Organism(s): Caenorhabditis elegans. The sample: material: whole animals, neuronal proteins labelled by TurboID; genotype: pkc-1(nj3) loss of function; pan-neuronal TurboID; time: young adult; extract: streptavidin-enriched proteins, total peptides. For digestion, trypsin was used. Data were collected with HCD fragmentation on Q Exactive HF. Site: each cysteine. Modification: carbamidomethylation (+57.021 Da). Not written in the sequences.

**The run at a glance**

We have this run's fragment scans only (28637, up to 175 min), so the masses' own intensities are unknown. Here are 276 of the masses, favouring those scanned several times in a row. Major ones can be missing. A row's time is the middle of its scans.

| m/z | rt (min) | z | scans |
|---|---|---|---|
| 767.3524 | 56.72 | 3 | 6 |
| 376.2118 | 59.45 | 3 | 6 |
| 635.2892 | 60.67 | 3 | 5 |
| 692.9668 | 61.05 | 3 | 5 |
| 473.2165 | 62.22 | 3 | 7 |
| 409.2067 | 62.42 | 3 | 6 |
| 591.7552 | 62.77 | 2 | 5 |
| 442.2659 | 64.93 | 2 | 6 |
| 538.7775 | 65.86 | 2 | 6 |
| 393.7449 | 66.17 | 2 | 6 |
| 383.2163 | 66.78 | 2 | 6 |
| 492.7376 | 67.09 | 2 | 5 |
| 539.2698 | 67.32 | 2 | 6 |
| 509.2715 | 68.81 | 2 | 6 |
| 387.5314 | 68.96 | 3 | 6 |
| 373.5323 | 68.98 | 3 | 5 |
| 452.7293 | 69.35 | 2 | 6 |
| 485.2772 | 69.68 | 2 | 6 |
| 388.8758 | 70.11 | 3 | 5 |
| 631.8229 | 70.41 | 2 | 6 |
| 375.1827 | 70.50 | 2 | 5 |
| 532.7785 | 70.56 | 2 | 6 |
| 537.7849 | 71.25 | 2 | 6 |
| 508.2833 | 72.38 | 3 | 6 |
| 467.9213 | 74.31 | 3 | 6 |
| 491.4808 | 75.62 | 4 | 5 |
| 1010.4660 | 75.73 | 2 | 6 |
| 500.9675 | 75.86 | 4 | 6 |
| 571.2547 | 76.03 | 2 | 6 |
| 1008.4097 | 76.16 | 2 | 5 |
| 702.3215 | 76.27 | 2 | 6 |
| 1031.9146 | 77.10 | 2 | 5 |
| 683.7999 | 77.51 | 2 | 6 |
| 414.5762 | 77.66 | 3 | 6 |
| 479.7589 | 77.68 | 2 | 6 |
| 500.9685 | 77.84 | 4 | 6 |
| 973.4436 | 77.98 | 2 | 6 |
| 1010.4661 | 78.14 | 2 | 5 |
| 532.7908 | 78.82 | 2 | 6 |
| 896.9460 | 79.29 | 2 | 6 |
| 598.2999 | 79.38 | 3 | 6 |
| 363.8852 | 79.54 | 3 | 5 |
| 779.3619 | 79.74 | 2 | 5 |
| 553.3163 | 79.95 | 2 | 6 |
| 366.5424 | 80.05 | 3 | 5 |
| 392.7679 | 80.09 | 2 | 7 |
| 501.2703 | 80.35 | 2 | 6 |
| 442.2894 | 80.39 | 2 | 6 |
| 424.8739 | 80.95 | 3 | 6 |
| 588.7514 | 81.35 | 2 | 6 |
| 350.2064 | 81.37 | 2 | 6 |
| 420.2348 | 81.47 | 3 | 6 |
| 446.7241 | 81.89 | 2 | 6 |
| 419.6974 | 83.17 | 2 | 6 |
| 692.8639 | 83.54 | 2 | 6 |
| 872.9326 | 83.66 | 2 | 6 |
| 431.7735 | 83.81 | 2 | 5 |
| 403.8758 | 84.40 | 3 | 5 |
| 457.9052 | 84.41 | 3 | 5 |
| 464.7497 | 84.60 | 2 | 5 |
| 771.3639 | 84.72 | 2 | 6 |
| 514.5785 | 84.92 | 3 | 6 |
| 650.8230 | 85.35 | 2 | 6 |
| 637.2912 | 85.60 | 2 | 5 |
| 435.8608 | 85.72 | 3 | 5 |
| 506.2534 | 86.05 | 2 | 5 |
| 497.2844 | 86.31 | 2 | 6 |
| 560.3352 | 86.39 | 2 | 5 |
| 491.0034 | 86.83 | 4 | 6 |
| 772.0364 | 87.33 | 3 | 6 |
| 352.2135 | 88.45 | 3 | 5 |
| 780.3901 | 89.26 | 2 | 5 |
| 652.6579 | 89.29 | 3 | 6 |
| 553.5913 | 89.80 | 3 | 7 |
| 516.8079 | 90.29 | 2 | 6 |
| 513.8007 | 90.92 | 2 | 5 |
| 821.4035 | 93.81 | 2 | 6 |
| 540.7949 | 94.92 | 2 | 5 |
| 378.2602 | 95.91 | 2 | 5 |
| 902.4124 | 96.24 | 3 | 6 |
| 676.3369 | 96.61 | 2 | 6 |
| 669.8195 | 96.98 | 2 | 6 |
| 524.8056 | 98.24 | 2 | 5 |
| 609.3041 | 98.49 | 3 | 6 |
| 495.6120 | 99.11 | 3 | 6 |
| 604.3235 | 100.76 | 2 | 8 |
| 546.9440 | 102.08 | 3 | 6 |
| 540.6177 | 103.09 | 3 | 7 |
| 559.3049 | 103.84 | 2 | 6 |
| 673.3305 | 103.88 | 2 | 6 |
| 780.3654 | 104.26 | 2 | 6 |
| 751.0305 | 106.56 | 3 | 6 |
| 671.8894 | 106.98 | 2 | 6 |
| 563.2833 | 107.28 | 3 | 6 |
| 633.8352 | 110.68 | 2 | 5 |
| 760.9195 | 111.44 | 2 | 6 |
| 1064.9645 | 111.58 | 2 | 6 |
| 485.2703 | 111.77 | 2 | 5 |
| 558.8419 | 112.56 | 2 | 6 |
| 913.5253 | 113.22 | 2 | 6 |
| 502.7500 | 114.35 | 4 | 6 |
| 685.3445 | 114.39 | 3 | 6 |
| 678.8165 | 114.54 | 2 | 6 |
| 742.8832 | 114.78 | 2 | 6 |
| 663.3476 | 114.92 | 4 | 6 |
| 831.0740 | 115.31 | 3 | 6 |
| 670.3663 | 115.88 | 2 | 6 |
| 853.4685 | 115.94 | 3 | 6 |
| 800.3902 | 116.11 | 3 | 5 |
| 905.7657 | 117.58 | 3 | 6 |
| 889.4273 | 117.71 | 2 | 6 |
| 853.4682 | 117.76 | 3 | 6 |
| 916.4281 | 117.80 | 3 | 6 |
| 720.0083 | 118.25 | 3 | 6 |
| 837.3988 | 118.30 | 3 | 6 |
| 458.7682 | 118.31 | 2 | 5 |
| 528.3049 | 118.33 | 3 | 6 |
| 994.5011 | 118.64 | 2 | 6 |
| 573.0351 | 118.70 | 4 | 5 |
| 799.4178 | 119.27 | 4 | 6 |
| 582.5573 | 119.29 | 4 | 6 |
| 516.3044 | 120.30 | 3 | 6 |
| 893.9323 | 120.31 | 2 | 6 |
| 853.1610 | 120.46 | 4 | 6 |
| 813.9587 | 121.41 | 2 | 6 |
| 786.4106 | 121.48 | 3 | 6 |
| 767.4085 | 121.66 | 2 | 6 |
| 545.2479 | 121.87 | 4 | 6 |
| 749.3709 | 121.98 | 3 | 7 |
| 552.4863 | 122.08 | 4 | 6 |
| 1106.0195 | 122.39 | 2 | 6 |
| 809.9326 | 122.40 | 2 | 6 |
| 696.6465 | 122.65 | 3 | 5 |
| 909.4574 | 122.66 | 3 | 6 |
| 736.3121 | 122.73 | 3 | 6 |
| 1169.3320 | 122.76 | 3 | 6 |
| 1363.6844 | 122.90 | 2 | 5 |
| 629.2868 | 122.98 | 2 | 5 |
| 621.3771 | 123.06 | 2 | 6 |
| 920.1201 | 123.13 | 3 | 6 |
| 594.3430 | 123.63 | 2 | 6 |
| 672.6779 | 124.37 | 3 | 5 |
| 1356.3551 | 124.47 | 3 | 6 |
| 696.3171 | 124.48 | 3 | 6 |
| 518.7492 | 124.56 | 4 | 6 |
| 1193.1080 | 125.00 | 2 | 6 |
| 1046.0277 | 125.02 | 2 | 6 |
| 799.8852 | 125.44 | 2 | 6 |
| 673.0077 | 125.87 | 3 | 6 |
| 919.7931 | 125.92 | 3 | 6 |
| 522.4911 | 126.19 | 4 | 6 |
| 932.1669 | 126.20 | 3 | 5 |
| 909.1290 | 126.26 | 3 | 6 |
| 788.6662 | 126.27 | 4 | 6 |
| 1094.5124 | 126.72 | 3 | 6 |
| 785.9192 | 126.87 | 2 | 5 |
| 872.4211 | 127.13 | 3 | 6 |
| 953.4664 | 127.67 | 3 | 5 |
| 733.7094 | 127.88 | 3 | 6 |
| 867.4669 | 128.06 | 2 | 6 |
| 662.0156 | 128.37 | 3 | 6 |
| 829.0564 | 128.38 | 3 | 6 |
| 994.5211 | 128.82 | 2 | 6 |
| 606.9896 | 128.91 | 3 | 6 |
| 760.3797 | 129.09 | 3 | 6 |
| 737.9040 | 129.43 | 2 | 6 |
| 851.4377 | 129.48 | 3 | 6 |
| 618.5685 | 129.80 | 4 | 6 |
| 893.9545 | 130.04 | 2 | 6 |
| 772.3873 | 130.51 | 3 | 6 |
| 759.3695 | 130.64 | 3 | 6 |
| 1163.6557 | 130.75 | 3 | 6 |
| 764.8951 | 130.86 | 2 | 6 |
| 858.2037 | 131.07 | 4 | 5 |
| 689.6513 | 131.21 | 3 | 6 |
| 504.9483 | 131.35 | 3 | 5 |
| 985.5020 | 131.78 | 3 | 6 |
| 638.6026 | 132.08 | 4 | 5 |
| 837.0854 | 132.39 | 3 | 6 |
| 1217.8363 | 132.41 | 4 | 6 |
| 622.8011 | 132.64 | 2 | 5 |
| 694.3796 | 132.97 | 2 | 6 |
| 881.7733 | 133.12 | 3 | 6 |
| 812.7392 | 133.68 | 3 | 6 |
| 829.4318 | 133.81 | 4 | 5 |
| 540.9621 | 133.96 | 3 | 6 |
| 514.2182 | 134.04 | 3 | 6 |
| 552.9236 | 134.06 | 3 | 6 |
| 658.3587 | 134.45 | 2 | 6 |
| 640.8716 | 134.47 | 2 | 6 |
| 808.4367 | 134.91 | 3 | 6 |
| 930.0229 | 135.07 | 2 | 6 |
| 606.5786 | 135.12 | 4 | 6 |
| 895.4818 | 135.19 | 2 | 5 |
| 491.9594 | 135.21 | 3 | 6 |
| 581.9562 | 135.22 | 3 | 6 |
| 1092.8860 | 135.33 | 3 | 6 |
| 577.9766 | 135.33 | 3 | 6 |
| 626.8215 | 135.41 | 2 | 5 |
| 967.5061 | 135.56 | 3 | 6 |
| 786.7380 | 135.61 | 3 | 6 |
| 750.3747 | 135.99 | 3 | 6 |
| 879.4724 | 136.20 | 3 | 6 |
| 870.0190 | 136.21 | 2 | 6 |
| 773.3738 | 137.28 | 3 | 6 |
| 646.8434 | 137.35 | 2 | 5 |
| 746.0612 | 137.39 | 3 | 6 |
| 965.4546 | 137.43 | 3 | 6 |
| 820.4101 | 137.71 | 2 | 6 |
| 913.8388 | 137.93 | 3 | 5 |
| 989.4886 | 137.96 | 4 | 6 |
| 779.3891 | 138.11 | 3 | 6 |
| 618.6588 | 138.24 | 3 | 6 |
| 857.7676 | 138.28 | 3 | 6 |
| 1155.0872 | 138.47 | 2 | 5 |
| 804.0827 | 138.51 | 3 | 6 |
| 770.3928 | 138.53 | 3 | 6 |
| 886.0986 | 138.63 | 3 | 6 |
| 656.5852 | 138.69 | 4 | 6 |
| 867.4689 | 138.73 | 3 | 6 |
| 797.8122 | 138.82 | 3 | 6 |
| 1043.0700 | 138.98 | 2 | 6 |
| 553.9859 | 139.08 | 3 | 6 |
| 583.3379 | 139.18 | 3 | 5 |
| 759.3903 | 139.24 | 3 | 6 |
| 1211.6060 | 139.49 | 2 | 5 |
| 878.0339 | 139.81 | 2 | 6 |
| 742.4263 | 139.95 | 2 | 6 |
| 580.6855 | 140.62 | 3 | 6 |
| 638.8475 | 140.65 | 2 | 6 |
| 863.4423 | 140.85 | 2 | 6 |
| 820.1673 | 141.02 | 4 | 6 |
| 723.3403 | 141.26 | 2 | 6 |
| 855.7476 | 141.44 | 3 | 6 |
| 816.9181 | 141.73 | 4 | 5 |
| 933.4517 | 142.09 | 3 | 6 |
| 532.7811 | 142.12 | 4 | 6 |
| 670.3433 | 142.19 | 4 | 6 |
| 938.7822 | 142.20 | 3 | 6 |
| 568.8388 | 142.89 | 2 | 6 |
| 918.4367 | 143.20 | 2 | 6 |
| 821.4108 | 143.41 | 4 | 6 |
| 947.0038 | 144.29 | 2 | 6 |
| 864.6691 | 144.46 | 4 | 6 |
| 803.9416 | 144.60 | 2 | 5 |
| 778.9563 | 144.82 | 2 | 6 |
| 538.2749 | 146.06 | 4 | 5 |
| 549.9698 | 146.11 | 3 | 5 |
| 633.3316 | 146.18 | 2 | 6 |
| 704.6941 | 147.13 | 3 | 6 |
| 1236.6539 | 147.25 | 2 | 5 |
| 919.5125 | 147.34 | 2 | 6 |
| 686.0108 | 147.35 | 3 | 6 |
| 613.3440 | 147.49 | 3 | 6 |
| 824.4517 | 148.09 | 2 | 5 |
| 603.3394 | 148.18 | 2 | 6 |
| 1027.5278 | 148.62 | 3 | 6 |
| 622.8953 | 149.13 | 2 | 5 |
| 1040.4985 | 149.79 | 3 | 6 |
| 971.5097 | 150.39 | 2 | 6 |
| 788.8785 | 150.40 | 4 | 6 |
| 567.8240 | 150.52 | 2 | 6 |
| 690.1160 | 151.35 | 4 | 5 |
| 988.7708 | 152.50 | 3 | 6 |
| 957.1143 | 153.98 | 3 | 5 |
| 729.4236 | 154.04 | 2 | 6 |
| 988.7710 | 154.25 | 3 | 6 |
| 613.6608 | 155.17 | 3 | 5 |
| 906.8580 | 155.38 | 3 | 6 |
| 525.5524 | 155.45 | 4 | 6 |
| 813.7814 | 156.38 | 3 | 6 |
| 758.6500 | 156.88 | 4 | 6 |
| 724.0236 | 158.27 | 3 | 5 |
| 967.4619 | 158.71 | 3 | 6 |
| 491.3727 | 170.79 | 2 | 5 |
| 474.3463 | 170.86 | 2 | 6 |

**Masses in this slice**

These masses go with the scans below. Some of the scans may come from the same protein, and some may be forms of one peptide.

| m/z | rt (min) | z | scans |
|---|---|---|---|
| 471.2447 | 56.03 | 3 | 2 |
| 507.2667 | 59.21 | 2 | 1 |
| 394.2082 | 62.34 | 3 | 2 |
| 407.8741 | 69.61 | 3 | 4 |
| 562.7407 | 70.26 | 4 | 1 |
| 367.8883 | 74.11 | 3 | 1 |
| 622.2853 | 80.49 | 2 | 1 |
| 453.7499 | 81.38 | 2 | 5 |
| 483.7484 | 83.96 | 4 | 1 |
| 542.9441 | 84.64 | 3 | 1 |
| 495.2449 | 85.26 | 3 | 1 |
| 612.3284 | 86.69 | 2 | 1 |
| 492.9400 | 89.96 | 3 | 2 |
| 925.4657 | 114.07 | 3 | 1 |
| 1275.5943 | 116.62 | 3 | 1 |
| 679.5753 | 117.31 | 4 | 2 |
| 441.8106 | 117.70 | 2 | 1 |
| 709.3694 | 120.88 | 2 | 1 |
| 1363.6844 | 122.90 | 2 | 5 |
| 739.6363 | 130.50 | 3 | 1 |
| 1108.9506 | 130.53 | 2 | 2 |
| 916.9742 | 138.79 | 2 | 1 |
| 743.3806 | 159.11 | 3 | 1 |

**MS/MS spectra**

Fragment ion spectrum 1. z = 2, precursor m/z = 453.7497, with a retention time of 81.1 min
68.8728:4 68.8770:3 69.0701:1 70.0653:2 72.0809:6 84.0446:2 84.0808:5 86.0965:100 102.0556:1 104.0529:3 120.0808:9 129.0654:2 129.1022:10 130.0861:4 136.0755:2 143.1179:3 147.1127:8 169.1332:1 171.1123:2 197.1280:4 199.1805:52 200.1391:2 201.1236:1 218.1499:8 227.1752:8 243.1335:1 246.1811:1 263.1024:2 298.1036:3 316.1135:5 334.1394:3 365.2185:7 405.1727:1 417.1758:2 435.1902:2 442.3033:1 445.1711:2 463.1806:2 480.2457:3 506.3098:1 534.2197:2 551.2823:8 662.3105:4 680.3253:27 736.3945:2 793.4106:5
Possible peptides:
* LIEADFAK (prob. 0.99)
Source protein: Large ribosomal subunit protein uL3 (rpl-3, P50880)
Interpreted peaks:
84.04 Imm-E-H2O
84.08 Imm-K-NH3
86.10 Imm-L/I
102.06 Imm-E
120.08 Imm-F
129.10 y(1)-H2O
130.09 y(1)-NH3
147.11 y(1)
199.18 a(2)
200.14 y(2)-H2O
201.12 y(2)-NH3
218.15 y(2)
227.18 b(2)
243.13 int(IE)
263.10 int(DF)
298.10 int(EAD-H2O)
316.11 int(EAD)
334.14 int(ADF)
365.22 y(3)
463.18 int(EADF)
480.25 y(4)
551.28 y(5)
662.31 y(6)-H2O
680.33 y(6)
793.41 y(7)

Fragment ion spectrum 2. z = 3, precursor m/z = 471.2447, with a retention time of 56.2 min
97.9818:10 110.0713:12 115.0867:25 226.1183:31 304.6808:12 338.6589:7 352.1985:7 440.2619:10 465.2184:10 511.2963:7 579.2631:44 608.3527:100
Possible peptides:
* HQAQNPQPAAPPR (prob. 0.99)
Source protein: Prion-like (glutamine/asparagine-rich) domain bearing protein pqn-59 (pqn-59, O61708)
Interpreted peaks:
110.07 Imm-H
226.12 int(PQ)
304.68 y(6)++
338.66 b(6)++
352.20 y(3)-NH3
440.26 y(4)
465.22 b(4)
511.30 y(5)
579.26 b(5)
608.35 y(6)

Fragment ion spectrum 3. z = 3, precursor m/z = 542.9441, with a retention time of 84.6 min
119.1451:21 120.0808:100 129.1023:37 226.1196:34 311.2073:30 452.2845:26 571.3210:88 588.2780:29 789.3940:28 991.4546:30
Possible peptides:
* LPGALPSSDSMSLHSK (prob. 0.90)
Source protein: RAVE complex protein Rav1 C-terminal domain-containing protein (rbc-1, A0A4V0IKJ4)
Interpreted peaks:
129.10 y(1)-H2O
226.12 int(PGA)
452.28 b(5)
571.32 y(5)
588.28 y(11)++
789.39 y(7)
991.45 y(9)

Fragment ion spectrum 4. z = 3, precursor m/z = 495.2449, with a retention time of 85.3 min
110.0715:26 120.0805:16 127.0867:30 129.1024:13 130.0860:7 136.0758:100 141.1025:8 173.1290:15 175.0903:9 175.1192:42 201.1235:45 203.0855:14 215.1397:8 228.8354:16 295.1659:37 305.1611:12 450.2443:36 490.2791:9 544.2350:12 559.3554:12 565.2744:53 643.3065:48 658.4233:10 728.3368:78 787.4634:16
Possible peptides:
* NEKGDVIYDQFR (prob. 0.99)
Source protein: Valine--tRNA ligase (glp-4, Q9U1Q4)
Interpreted peaks:
120.08 Imm-F
136.08 Imm-Y
175.12 y(1)
305.16 y(2)-NH3
450.24 y(3)
544.24 b(5)
565.27 y(4)
643.31 b(6)
728.34 y(5)

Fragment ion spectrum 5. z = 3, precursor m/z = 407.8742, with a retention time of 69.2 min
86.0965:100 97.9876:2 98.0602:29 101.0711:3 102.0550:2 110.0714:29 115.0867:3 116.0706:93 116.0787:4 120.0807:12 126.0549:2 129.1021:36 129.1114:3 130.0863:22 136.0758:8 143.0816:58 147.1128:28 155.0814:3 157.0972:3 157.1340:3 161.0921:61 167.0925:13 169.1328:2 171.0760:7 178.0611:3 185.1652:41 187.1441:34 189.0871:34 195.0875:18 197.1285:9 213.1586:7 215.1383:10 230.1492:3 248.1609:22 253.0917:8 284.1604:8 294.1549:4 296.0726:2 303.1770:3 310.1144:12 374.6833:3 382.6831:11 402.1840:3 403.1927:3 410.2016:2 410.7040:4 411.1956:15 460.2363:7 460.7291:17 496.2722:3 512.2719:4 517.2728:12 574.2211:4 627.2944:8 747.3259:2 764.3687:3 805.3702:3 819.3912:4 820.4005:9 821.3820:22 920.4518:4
Possible peptides:
* TSIPNGDYNLK (prob. 0.90)
Source protein: Prion-like (glutamine/asparagine-rich) domain bearing protein pqn-59 (pqn-59, O61708)
Interpreted peaks:
86.10 Imm-L/I
129.10 y(1)-H2O
130.09 y(1)-NH3
136.08 Imm-Y
147.11 y(1)
161.09 a(2)
171.08 b(2)-H2O
189.09 b(2)
284.16 b(3)-H2O
403.19 y(7)-H2O++
460.73 y(8)++
517.27 y(9)++
920.45 y(8)

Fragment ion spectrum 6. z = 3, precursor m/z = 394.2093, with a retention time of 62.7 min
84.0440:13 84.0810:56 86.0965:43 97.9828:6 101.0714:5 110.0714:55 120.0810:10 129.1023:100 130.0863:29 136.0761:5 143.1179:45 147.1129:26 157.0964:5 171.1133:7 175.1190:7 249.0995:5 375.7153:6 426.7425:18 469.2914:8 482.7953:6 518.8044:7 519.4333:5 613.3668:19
Possible peptides: none found

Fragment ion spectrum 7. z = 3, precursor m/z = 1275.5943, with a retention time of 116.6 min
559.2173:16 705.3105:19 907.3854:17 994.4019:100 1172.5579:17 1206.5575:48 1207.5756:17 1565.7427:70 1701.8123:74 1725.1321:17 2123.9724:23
Possible peptides:
* ITNMAPAAGHLSSSSLYPACETPYVLVSSDNDDSVR (prob. 0.60)
* anything else (prob. 0.40)
Source protein: RAVE complex protein Rav1 C-terminal domain-containing protein (rbc-1, A0A4V0IKJ4), if the peptide is right
Interpreted peaks:
559.22 int(PACET)
705.31 y(6)
907.39 y(8)
994.40 y(9)
1206.56 y(11)
1565.74 y(14)
1701.81 b(17)
2123.97 y(19)

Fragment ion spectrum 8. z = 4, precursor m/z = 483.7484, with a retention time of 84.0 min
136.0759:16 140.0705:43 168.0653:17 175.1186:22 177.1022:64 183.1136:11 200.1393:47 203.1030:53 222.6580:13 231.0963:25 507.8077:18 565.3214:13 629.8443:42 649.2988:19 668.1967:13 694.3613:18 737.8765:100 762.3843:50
Possible peptides:
* TENLSEEDALKEEIRR (prob. 0.99)
Source protein: TOG domain-containing protein (gcn-1, B3CJ34)
Interpreted peaks:
175.12 y(1)
203.10 a(2)
222.66 y(3)++
231.10 b(2)
507.81 y(8)++
565.32 y(9)++
629.84 y(10)++
694.36 y(11)++
737.88 y(12)++

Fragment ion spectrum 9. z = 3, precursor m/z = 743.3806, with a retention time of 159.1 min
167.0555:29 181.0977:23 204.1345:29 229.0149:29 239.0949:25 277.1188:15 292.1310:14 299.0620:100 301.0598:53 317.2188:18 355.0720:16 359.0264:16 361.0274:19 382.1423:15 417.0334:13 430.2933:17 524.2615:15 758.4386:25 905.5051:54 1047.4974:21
Possible peptides:
* YQNEKLEAAFEFAQELIGK (prob. 0.90)
Source protein: Valine--tRNA ligase (glp-4, Q9U1Q4)
Interpreted peaks:
204.13 y(2)
292.13 b(2)
317.22 y(3)
524.26 b(9)++
758.44 y(7)
905.51 y(8)
1047.50 b(9)

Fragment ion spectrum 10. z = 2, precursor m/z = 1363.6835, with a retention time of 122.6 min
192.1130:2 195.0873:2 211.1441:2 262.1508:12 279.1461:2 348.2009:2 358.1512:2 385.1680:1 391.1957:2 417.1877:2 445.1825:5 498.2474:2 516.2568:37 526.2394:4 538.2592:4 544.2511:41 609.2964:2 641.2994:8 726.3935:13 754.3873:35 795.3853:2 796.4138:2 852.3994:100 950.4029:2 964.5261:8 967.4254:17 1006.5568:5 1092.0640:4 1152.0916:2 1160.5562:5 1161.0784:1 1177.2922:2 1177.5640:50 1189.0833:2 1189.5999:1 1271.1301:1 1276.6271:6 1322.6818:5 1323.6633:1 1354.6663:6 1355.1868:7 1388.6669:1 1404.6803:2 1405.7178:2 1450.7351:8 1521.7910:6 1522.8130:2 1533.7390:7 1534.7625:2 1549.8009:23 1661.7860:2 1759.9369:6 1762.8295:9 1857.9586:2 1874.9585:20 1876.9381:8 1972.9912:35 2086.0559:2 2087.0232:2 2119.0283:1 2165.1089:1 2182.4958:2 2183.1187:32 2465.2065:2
Possible peptides: none found

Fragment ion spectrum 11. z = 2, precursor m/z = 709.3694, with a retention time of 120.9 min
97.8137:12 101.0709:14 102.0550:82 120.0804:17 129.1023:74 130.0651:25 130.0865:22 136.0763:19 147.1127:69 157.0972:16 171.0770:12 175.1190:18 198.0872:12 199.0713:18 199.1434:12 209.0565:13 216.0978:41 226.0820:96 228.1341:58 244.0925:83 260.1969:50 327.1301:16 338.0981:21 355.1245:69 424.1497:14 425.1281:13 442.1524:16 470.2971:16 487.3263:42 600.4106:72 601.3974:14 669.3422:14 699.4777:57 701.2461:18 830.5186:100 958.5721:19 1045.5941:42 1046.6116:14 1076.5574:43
Possible peptides:
* ENESQMVLNILK (prob. 0.99)
Source protein: RAVE complex protein Rav1 C-terminal domain-containing protein (rbc-1, A0A4V0IKJ4)
Interpreted peaks:
101.07 Imm-Q
102.06 a(1)
129.10 y(1)-H2O
130.09 y(1)-NH3
147.11 y(1)
216.10 a(2)
226.08 b(2)-H2O
228.13 int(LN)
244.09 b(2)
260.20 y(2)
355.12 b(3)-H2O
442.15 b(4)-H2O
470.30 y(4)-NH3
487.33 y(4)
600.41 y(5)
699.48 y(6)
830.52 y(7)
958.57 y(8)
1045.59 y(9)

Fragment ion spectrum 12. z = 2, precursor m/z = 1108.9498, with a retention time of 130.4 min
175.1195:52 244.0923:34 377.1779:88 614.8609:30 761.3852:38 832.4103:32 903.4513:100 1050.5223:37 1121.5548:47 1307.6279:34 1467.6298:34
Possible peptides:
* DQSDCGSCWAFAAAEAISDR (prob. 0.90)
Source protein: Cathepsin B-like cysteine proteinase 5 (cpr-5, P43509)
Interpreted peaks:
175.12 y(1)
244.09 b(2)
377.18 y(3)
761.39 y(7)
832.41 y(8)
903.45 y(9)
1050.52 y(10)
1121.55 y(11)
1307.63 y(12)

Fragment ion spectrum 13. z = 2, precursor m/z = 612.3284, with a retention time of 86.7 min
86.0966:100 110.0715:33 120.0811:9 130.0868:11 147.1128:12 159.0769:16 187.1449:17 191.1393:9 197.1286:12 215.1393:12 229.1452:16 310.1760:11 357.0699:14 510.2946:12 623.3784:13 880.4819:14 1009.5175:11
Possible peptides:
* ITEQEISIYK (prob. 0.99)
Source protein: TOG domain-containing protein (gcn-1, B3CJ34)
Interpreted peaks:
86.10 Imm-L/I
130.09 y(1)-NH3
147.11 y(1)
187.14 a(2)
197.13 b(2)-H2O
215.14 b(2)
310.18 y(2)
510.29 y(4)
623.38 y(5)
880.48 y(7)
1009.52 y(8)

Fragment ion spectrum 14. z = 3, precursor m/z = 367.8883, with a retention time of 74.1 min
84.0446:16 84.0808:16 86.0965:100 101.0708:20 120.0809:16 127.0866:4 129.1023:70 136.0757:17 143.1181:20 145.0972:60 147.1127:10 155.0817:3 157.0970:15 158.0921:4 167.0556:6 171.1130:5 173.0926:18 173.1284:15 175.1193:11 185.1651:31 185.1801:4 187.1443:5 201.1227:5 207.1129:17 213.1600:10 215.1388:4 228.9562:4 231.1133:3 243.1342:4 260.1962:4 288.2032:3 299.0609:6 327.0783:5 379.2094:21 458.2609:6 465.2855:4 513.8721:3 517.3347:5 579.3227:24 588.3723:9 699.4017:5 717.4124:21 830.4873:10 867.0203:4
Possible peptides:
* TAVIEALKEK (prob. 0.99)
Source protein: Valine--tRNA ligase (glp-4, Q9U1Q4)
Interpreted peaks:
84.04 Imm-E-H2O
84.08 Imm-K-NH3
86.10 Imm-L/I
129.10 y(1)-H2O
145.10 a(2)
147.11 y(1)
155.08 b(2)-H2O
173.09 b(2)
465.29 y(8)++
517.33 y(4)
588.37 y(5)
699.40 y(6)-H2O
717.41 y(6)
830.49 y(7)

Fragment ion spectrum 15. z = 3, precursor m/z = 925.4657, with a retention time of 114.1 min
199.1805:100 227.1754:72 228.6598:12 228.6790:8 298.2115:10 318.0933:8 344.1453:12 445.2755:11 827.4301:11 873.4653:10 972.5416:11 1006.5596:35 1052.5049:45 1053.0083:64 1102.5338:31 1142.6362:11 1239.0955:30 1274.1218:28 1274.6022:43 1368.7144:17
Possible peptides:
* LLADSAVSFTDHCVDGIVANKDNIAK at M+1 (prob. 0.90)
Source protein: Probable fumarate hydratase, mitochondrial (fum-1, O17214)
Interpreted peaks:
199.18 a(2)
227.18 b(2)
298.21 b(3)
445.28 y(4)
827.43 y(15)++
873.47 y(8)
972.54 y(9)
1052.50 y(19)++
1053.01 y(19)++ isotope
1102.53 b(11)-H2O
1142.64 y(11)
1274.12 y(24)++

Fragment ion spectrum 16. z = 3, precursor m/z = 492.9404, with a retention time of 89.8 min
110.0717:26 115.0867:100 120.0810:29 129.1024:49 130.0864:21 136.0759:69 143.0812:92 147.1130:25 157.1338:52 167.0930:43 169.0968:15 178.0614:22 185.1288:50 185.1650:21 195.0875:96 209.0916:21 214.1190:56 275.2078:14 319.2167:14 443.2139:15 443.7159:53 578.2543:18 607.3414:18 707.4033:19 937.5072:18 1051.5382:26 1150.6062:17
Possible peptides:
* AAALVNTEFGLDKK (prob. 0.99)
Source protein: Probable fumarate hydratase, mitochondrial (fum-1, O17214)
Interpreted peaks:
115.09 a(2)
120.08 Imm-F
129.10 y(1)-H2O
130.09 y(1)-NH3
143.08 b(2)
147.11 y(1)
157.13 int(AL-CO)
185.13 int(AL)
214.12 b(3)
275.21 y(2)
707.40 y(6)
937.51 y(8)
1051.54 y(9)
1150.61 y(10)

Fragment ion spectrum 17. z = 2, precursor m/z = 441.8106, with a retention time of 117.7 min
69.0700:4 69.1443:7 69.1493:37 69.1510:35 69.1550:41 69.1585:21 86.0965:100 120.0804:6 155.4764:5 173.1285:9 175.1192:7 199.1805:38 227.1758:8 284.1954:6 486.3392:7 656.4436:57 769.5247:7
Possible peptides:
* ILGLVLVR (prob. 0.85)
* anything else (prob. 0.15)
Source protein: Probable small nuclear ribonucleoprotein-associated protein B (snr-2, P91918)
Interpreted peaks:
86.10 Imm-L/I
175.12 y(1)
199.18 a(2)
227.18 b(2)
284.20 b(3)
486.34 y(4)
656.44 y(6)
769.52 y(7)

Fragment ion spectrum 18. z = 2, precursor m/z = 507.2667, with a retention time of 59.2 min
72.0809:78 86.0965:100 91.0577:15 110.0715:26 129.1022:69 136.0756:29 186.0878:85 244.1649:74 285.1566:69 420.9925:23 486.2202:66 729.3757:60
Possible peptides:
* NAVPTATDPK (prob. 0.90)
Source protein: DNA-directed RNA polymerases I and III subunit RPAC1 (rpac-40, Q9UAY9)
Interpreted peaks:
72.08 Imm-V
129.10 y(1)-H2O
186.09 b(2)
244.16 y(2)
285.16 b(3)
486.22 int(PTATD)
729.38 y(7)

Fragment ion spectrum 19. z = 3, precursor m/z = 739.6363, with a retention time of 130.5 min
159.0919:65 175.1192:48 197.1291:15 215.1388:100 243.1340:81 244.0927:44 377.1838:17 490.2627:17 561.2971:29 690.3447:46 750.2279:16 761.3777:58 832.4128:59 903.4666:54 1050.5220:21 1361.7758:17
Same neutral mass as scan 12, at another charge and at about the same time. Shared peaks include that scan's b(2), y(1), y(3), y(7), y(8), y(9) and y(10).
Possible peptides:
* DQSDCGSCWAFAAAEAISDR (prob. 0.99)
Source protein: Cathepsin B-like cysteine proteinase 5 (cpr-5, P43509)
Interpreted peaks:
159.09 Imm-W
175.12 y(1)
244.09 b(2)
377.18 y(3)
490.26 y(4)
561.30 y(5)
690.34 y(6)
750.23 b(7)
761.38 y(7)
832.41 y(8)
903.47 y(9)
1050.52 y(10)

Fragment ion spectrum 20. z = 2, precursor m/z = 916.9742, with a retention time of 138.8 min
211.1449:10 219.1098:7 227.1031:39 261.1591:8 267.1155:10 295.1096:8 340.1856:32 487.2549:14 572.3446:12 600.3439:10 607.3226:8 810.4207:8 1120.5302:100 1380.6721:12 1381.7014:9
Possible peptides:
* LPEIFIPETADVFEGR (prob. 0.90)
Source protein: Calponin-homology (CH) domain-containing protein (pes-7, O17772)
Interpreted peaks:
211.14 b(2)
227.10 int(PE)
261.16 int(IF)
340.19 b(3)
487.25 int(PEIF)
572.34 a(5)
600.34 b(5)
607.32 y(5)
1120.53 y(10)
1380.67 y(12)

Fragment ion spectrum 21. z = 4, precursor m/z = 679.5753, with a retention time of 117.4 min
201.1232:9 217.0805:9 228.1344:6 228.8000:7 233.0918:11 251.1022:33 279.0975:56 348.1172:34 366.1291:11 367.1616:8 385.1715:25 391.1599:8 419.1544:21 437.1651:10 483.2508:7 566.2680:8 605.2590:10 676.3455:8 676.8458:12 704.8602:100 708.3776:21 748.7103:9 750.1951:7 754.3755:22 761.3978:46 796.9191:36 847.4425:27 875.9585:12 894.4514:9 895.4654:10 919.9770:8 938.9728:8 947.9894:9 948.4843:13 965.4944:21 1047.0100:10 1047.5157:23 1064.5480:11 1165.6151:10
Possible peptides: no reliable match

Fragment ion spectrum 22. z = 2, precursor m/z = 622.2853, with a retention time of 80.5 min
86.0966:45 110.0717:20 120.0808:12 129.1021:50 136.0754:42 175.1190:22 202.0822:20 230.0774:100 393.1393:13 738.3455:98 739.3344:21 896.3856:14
Possible peptides:
* DNYLPSTYDR (prob. 0.90)
Source protein: Uncharacterized protein (CELE_R13H4.2, A5Z2W3)
Interpreted peaks:
86.10 Imm-L/I
136.08 Imm-Y
175.12 y(1)
202.08 a(2)
230.08 b(2)
393.14 b(3)
738.35 y(6)

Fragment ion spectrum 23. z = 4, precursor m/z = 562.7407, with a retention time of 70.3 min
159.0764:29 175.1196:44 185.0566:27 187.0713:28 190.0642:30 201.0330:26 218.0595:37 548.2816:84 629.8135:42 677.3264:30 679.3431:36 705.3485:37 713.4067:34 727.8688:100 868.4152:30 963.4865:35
Possible peptides:
* GCCDDDAPVSAHASKEPFER (prob. 0.90)
Source protein: RAVE complex protein Rav1 C-terminal domain-containing protein (rbc-1, A0A4V0IKJ4)
Interpreted peaks:
159.08 int(SA)
175.12 y(1)
187.07 int(DA)
190.06 a(2)
218.06 b(2)
548.28 y(4)
629.81 y(11)++
677.33 y(5)
679.34 y(12)++
727.87 y(13)++
963.49 y(8)

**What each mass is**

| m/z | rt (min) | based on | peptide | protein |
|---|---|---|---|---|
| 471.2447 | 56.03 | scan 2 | HQAQNPQPAAPPR | pqn-59 |
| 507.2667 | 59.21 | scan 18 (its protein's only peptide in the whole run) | NAVPTATDPK | rpac-40 (rests on one peptide) |
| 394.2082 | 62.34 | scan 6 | unlabelled | - |
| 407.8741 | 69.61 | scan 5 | TSIPNGDYNLK | pqn-59 |
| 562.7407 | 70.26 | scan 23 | GCCDDDAPVSAHASKEPFER | rbc-1 |
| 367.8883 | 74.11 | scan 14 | TAVIEALKEK | glp-4 |
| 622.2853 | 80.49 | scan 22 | DNYLPSTYDR | Uncharacterized protein (A5Z2W3) |
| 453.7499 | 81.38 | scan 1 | LIEADFAK | rpl-3 |
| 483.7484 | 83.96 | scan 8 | TENLSEEDALKEEIRR | gcn-1 |
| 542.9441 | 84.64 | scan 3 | LPGALPSSDSMSLHSK | rbc-1 |
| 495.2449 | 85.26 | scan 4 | NEKGDVIYDQFR | glp-4 |
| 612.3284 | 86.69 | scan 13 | ITEQEISIYK | gcn-1 |
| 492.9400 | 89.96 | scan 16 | AAALVNTEFGLDKK | fum-1 |
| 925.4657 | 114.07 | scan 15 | LLADSAVSFTDHCVDGIVANKDNIAK at M+1 | fum-1 |
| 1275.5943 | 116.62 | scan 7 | ITNMAPAAGHLSSSSLYPACETPYVLVSSDNDDSVR (uncertain) | rbc-1, if the peptide is right |
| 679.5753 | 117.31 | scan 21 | unlabelled | - |
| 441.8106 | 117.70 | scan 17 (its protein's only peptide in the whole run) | ILGLVLVR | snr-2 (rests on one peptide) |
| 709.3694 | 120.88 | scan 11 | ENESQMVLNILK | rbc-1 |
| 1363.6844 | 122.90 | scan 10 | unlabelled | - |
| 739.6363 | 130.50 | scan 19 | DQSDCGSCWAFAAAEAISDR | cpr-5 |
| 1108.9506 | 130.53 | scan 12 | DQSDCGSCWAFAAAEAISDR | cpr-5 |
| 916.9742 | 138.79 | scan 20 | LPEIFIPETADVFEGR | pes-7 |
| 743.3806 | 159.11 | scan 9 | YQNEKLEAAFEFAQELIGK | glp-4 |

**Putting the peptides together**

- Scans 2 and 5: 2 peptides of Prion-like (glutamine/asparagine-rich) domain bearing protein pqn-59 (pqn-59, O61708). These scans cover residues 239-251 and 422-432 of its 712 residues.
- Scans 3, 11 and 23: 3 peptides of RAVE complex protein Rav1 C-terminal domain-containing protein (rbc-1, A0A4V0IKJ4). These scans cover residues 517-532, 1302-1313 and 1799-1818 of its 3029 residues. Scan 7 may belong here too.
- Scans 4, 9 and 14: 3 peptides of Valine--tRNA ligase (glp-4, Q9U1Q4). These scans cover residues 204-215, 420-429 and 883-901 of its 1050 residues.
- Scans 8 and 13: 2 peptides of TOG domain-containing protein (gcn-1, B3CJ34). These scans cover residues 15-30 and 744-753 of its 2634 residues.
- Scans 15 and 16: 2 peptides of Probable fumarate hydratase, mitochondrial (fum-1, O17214). These scans cover residues 93-106 and 413-438 of its 501 residues.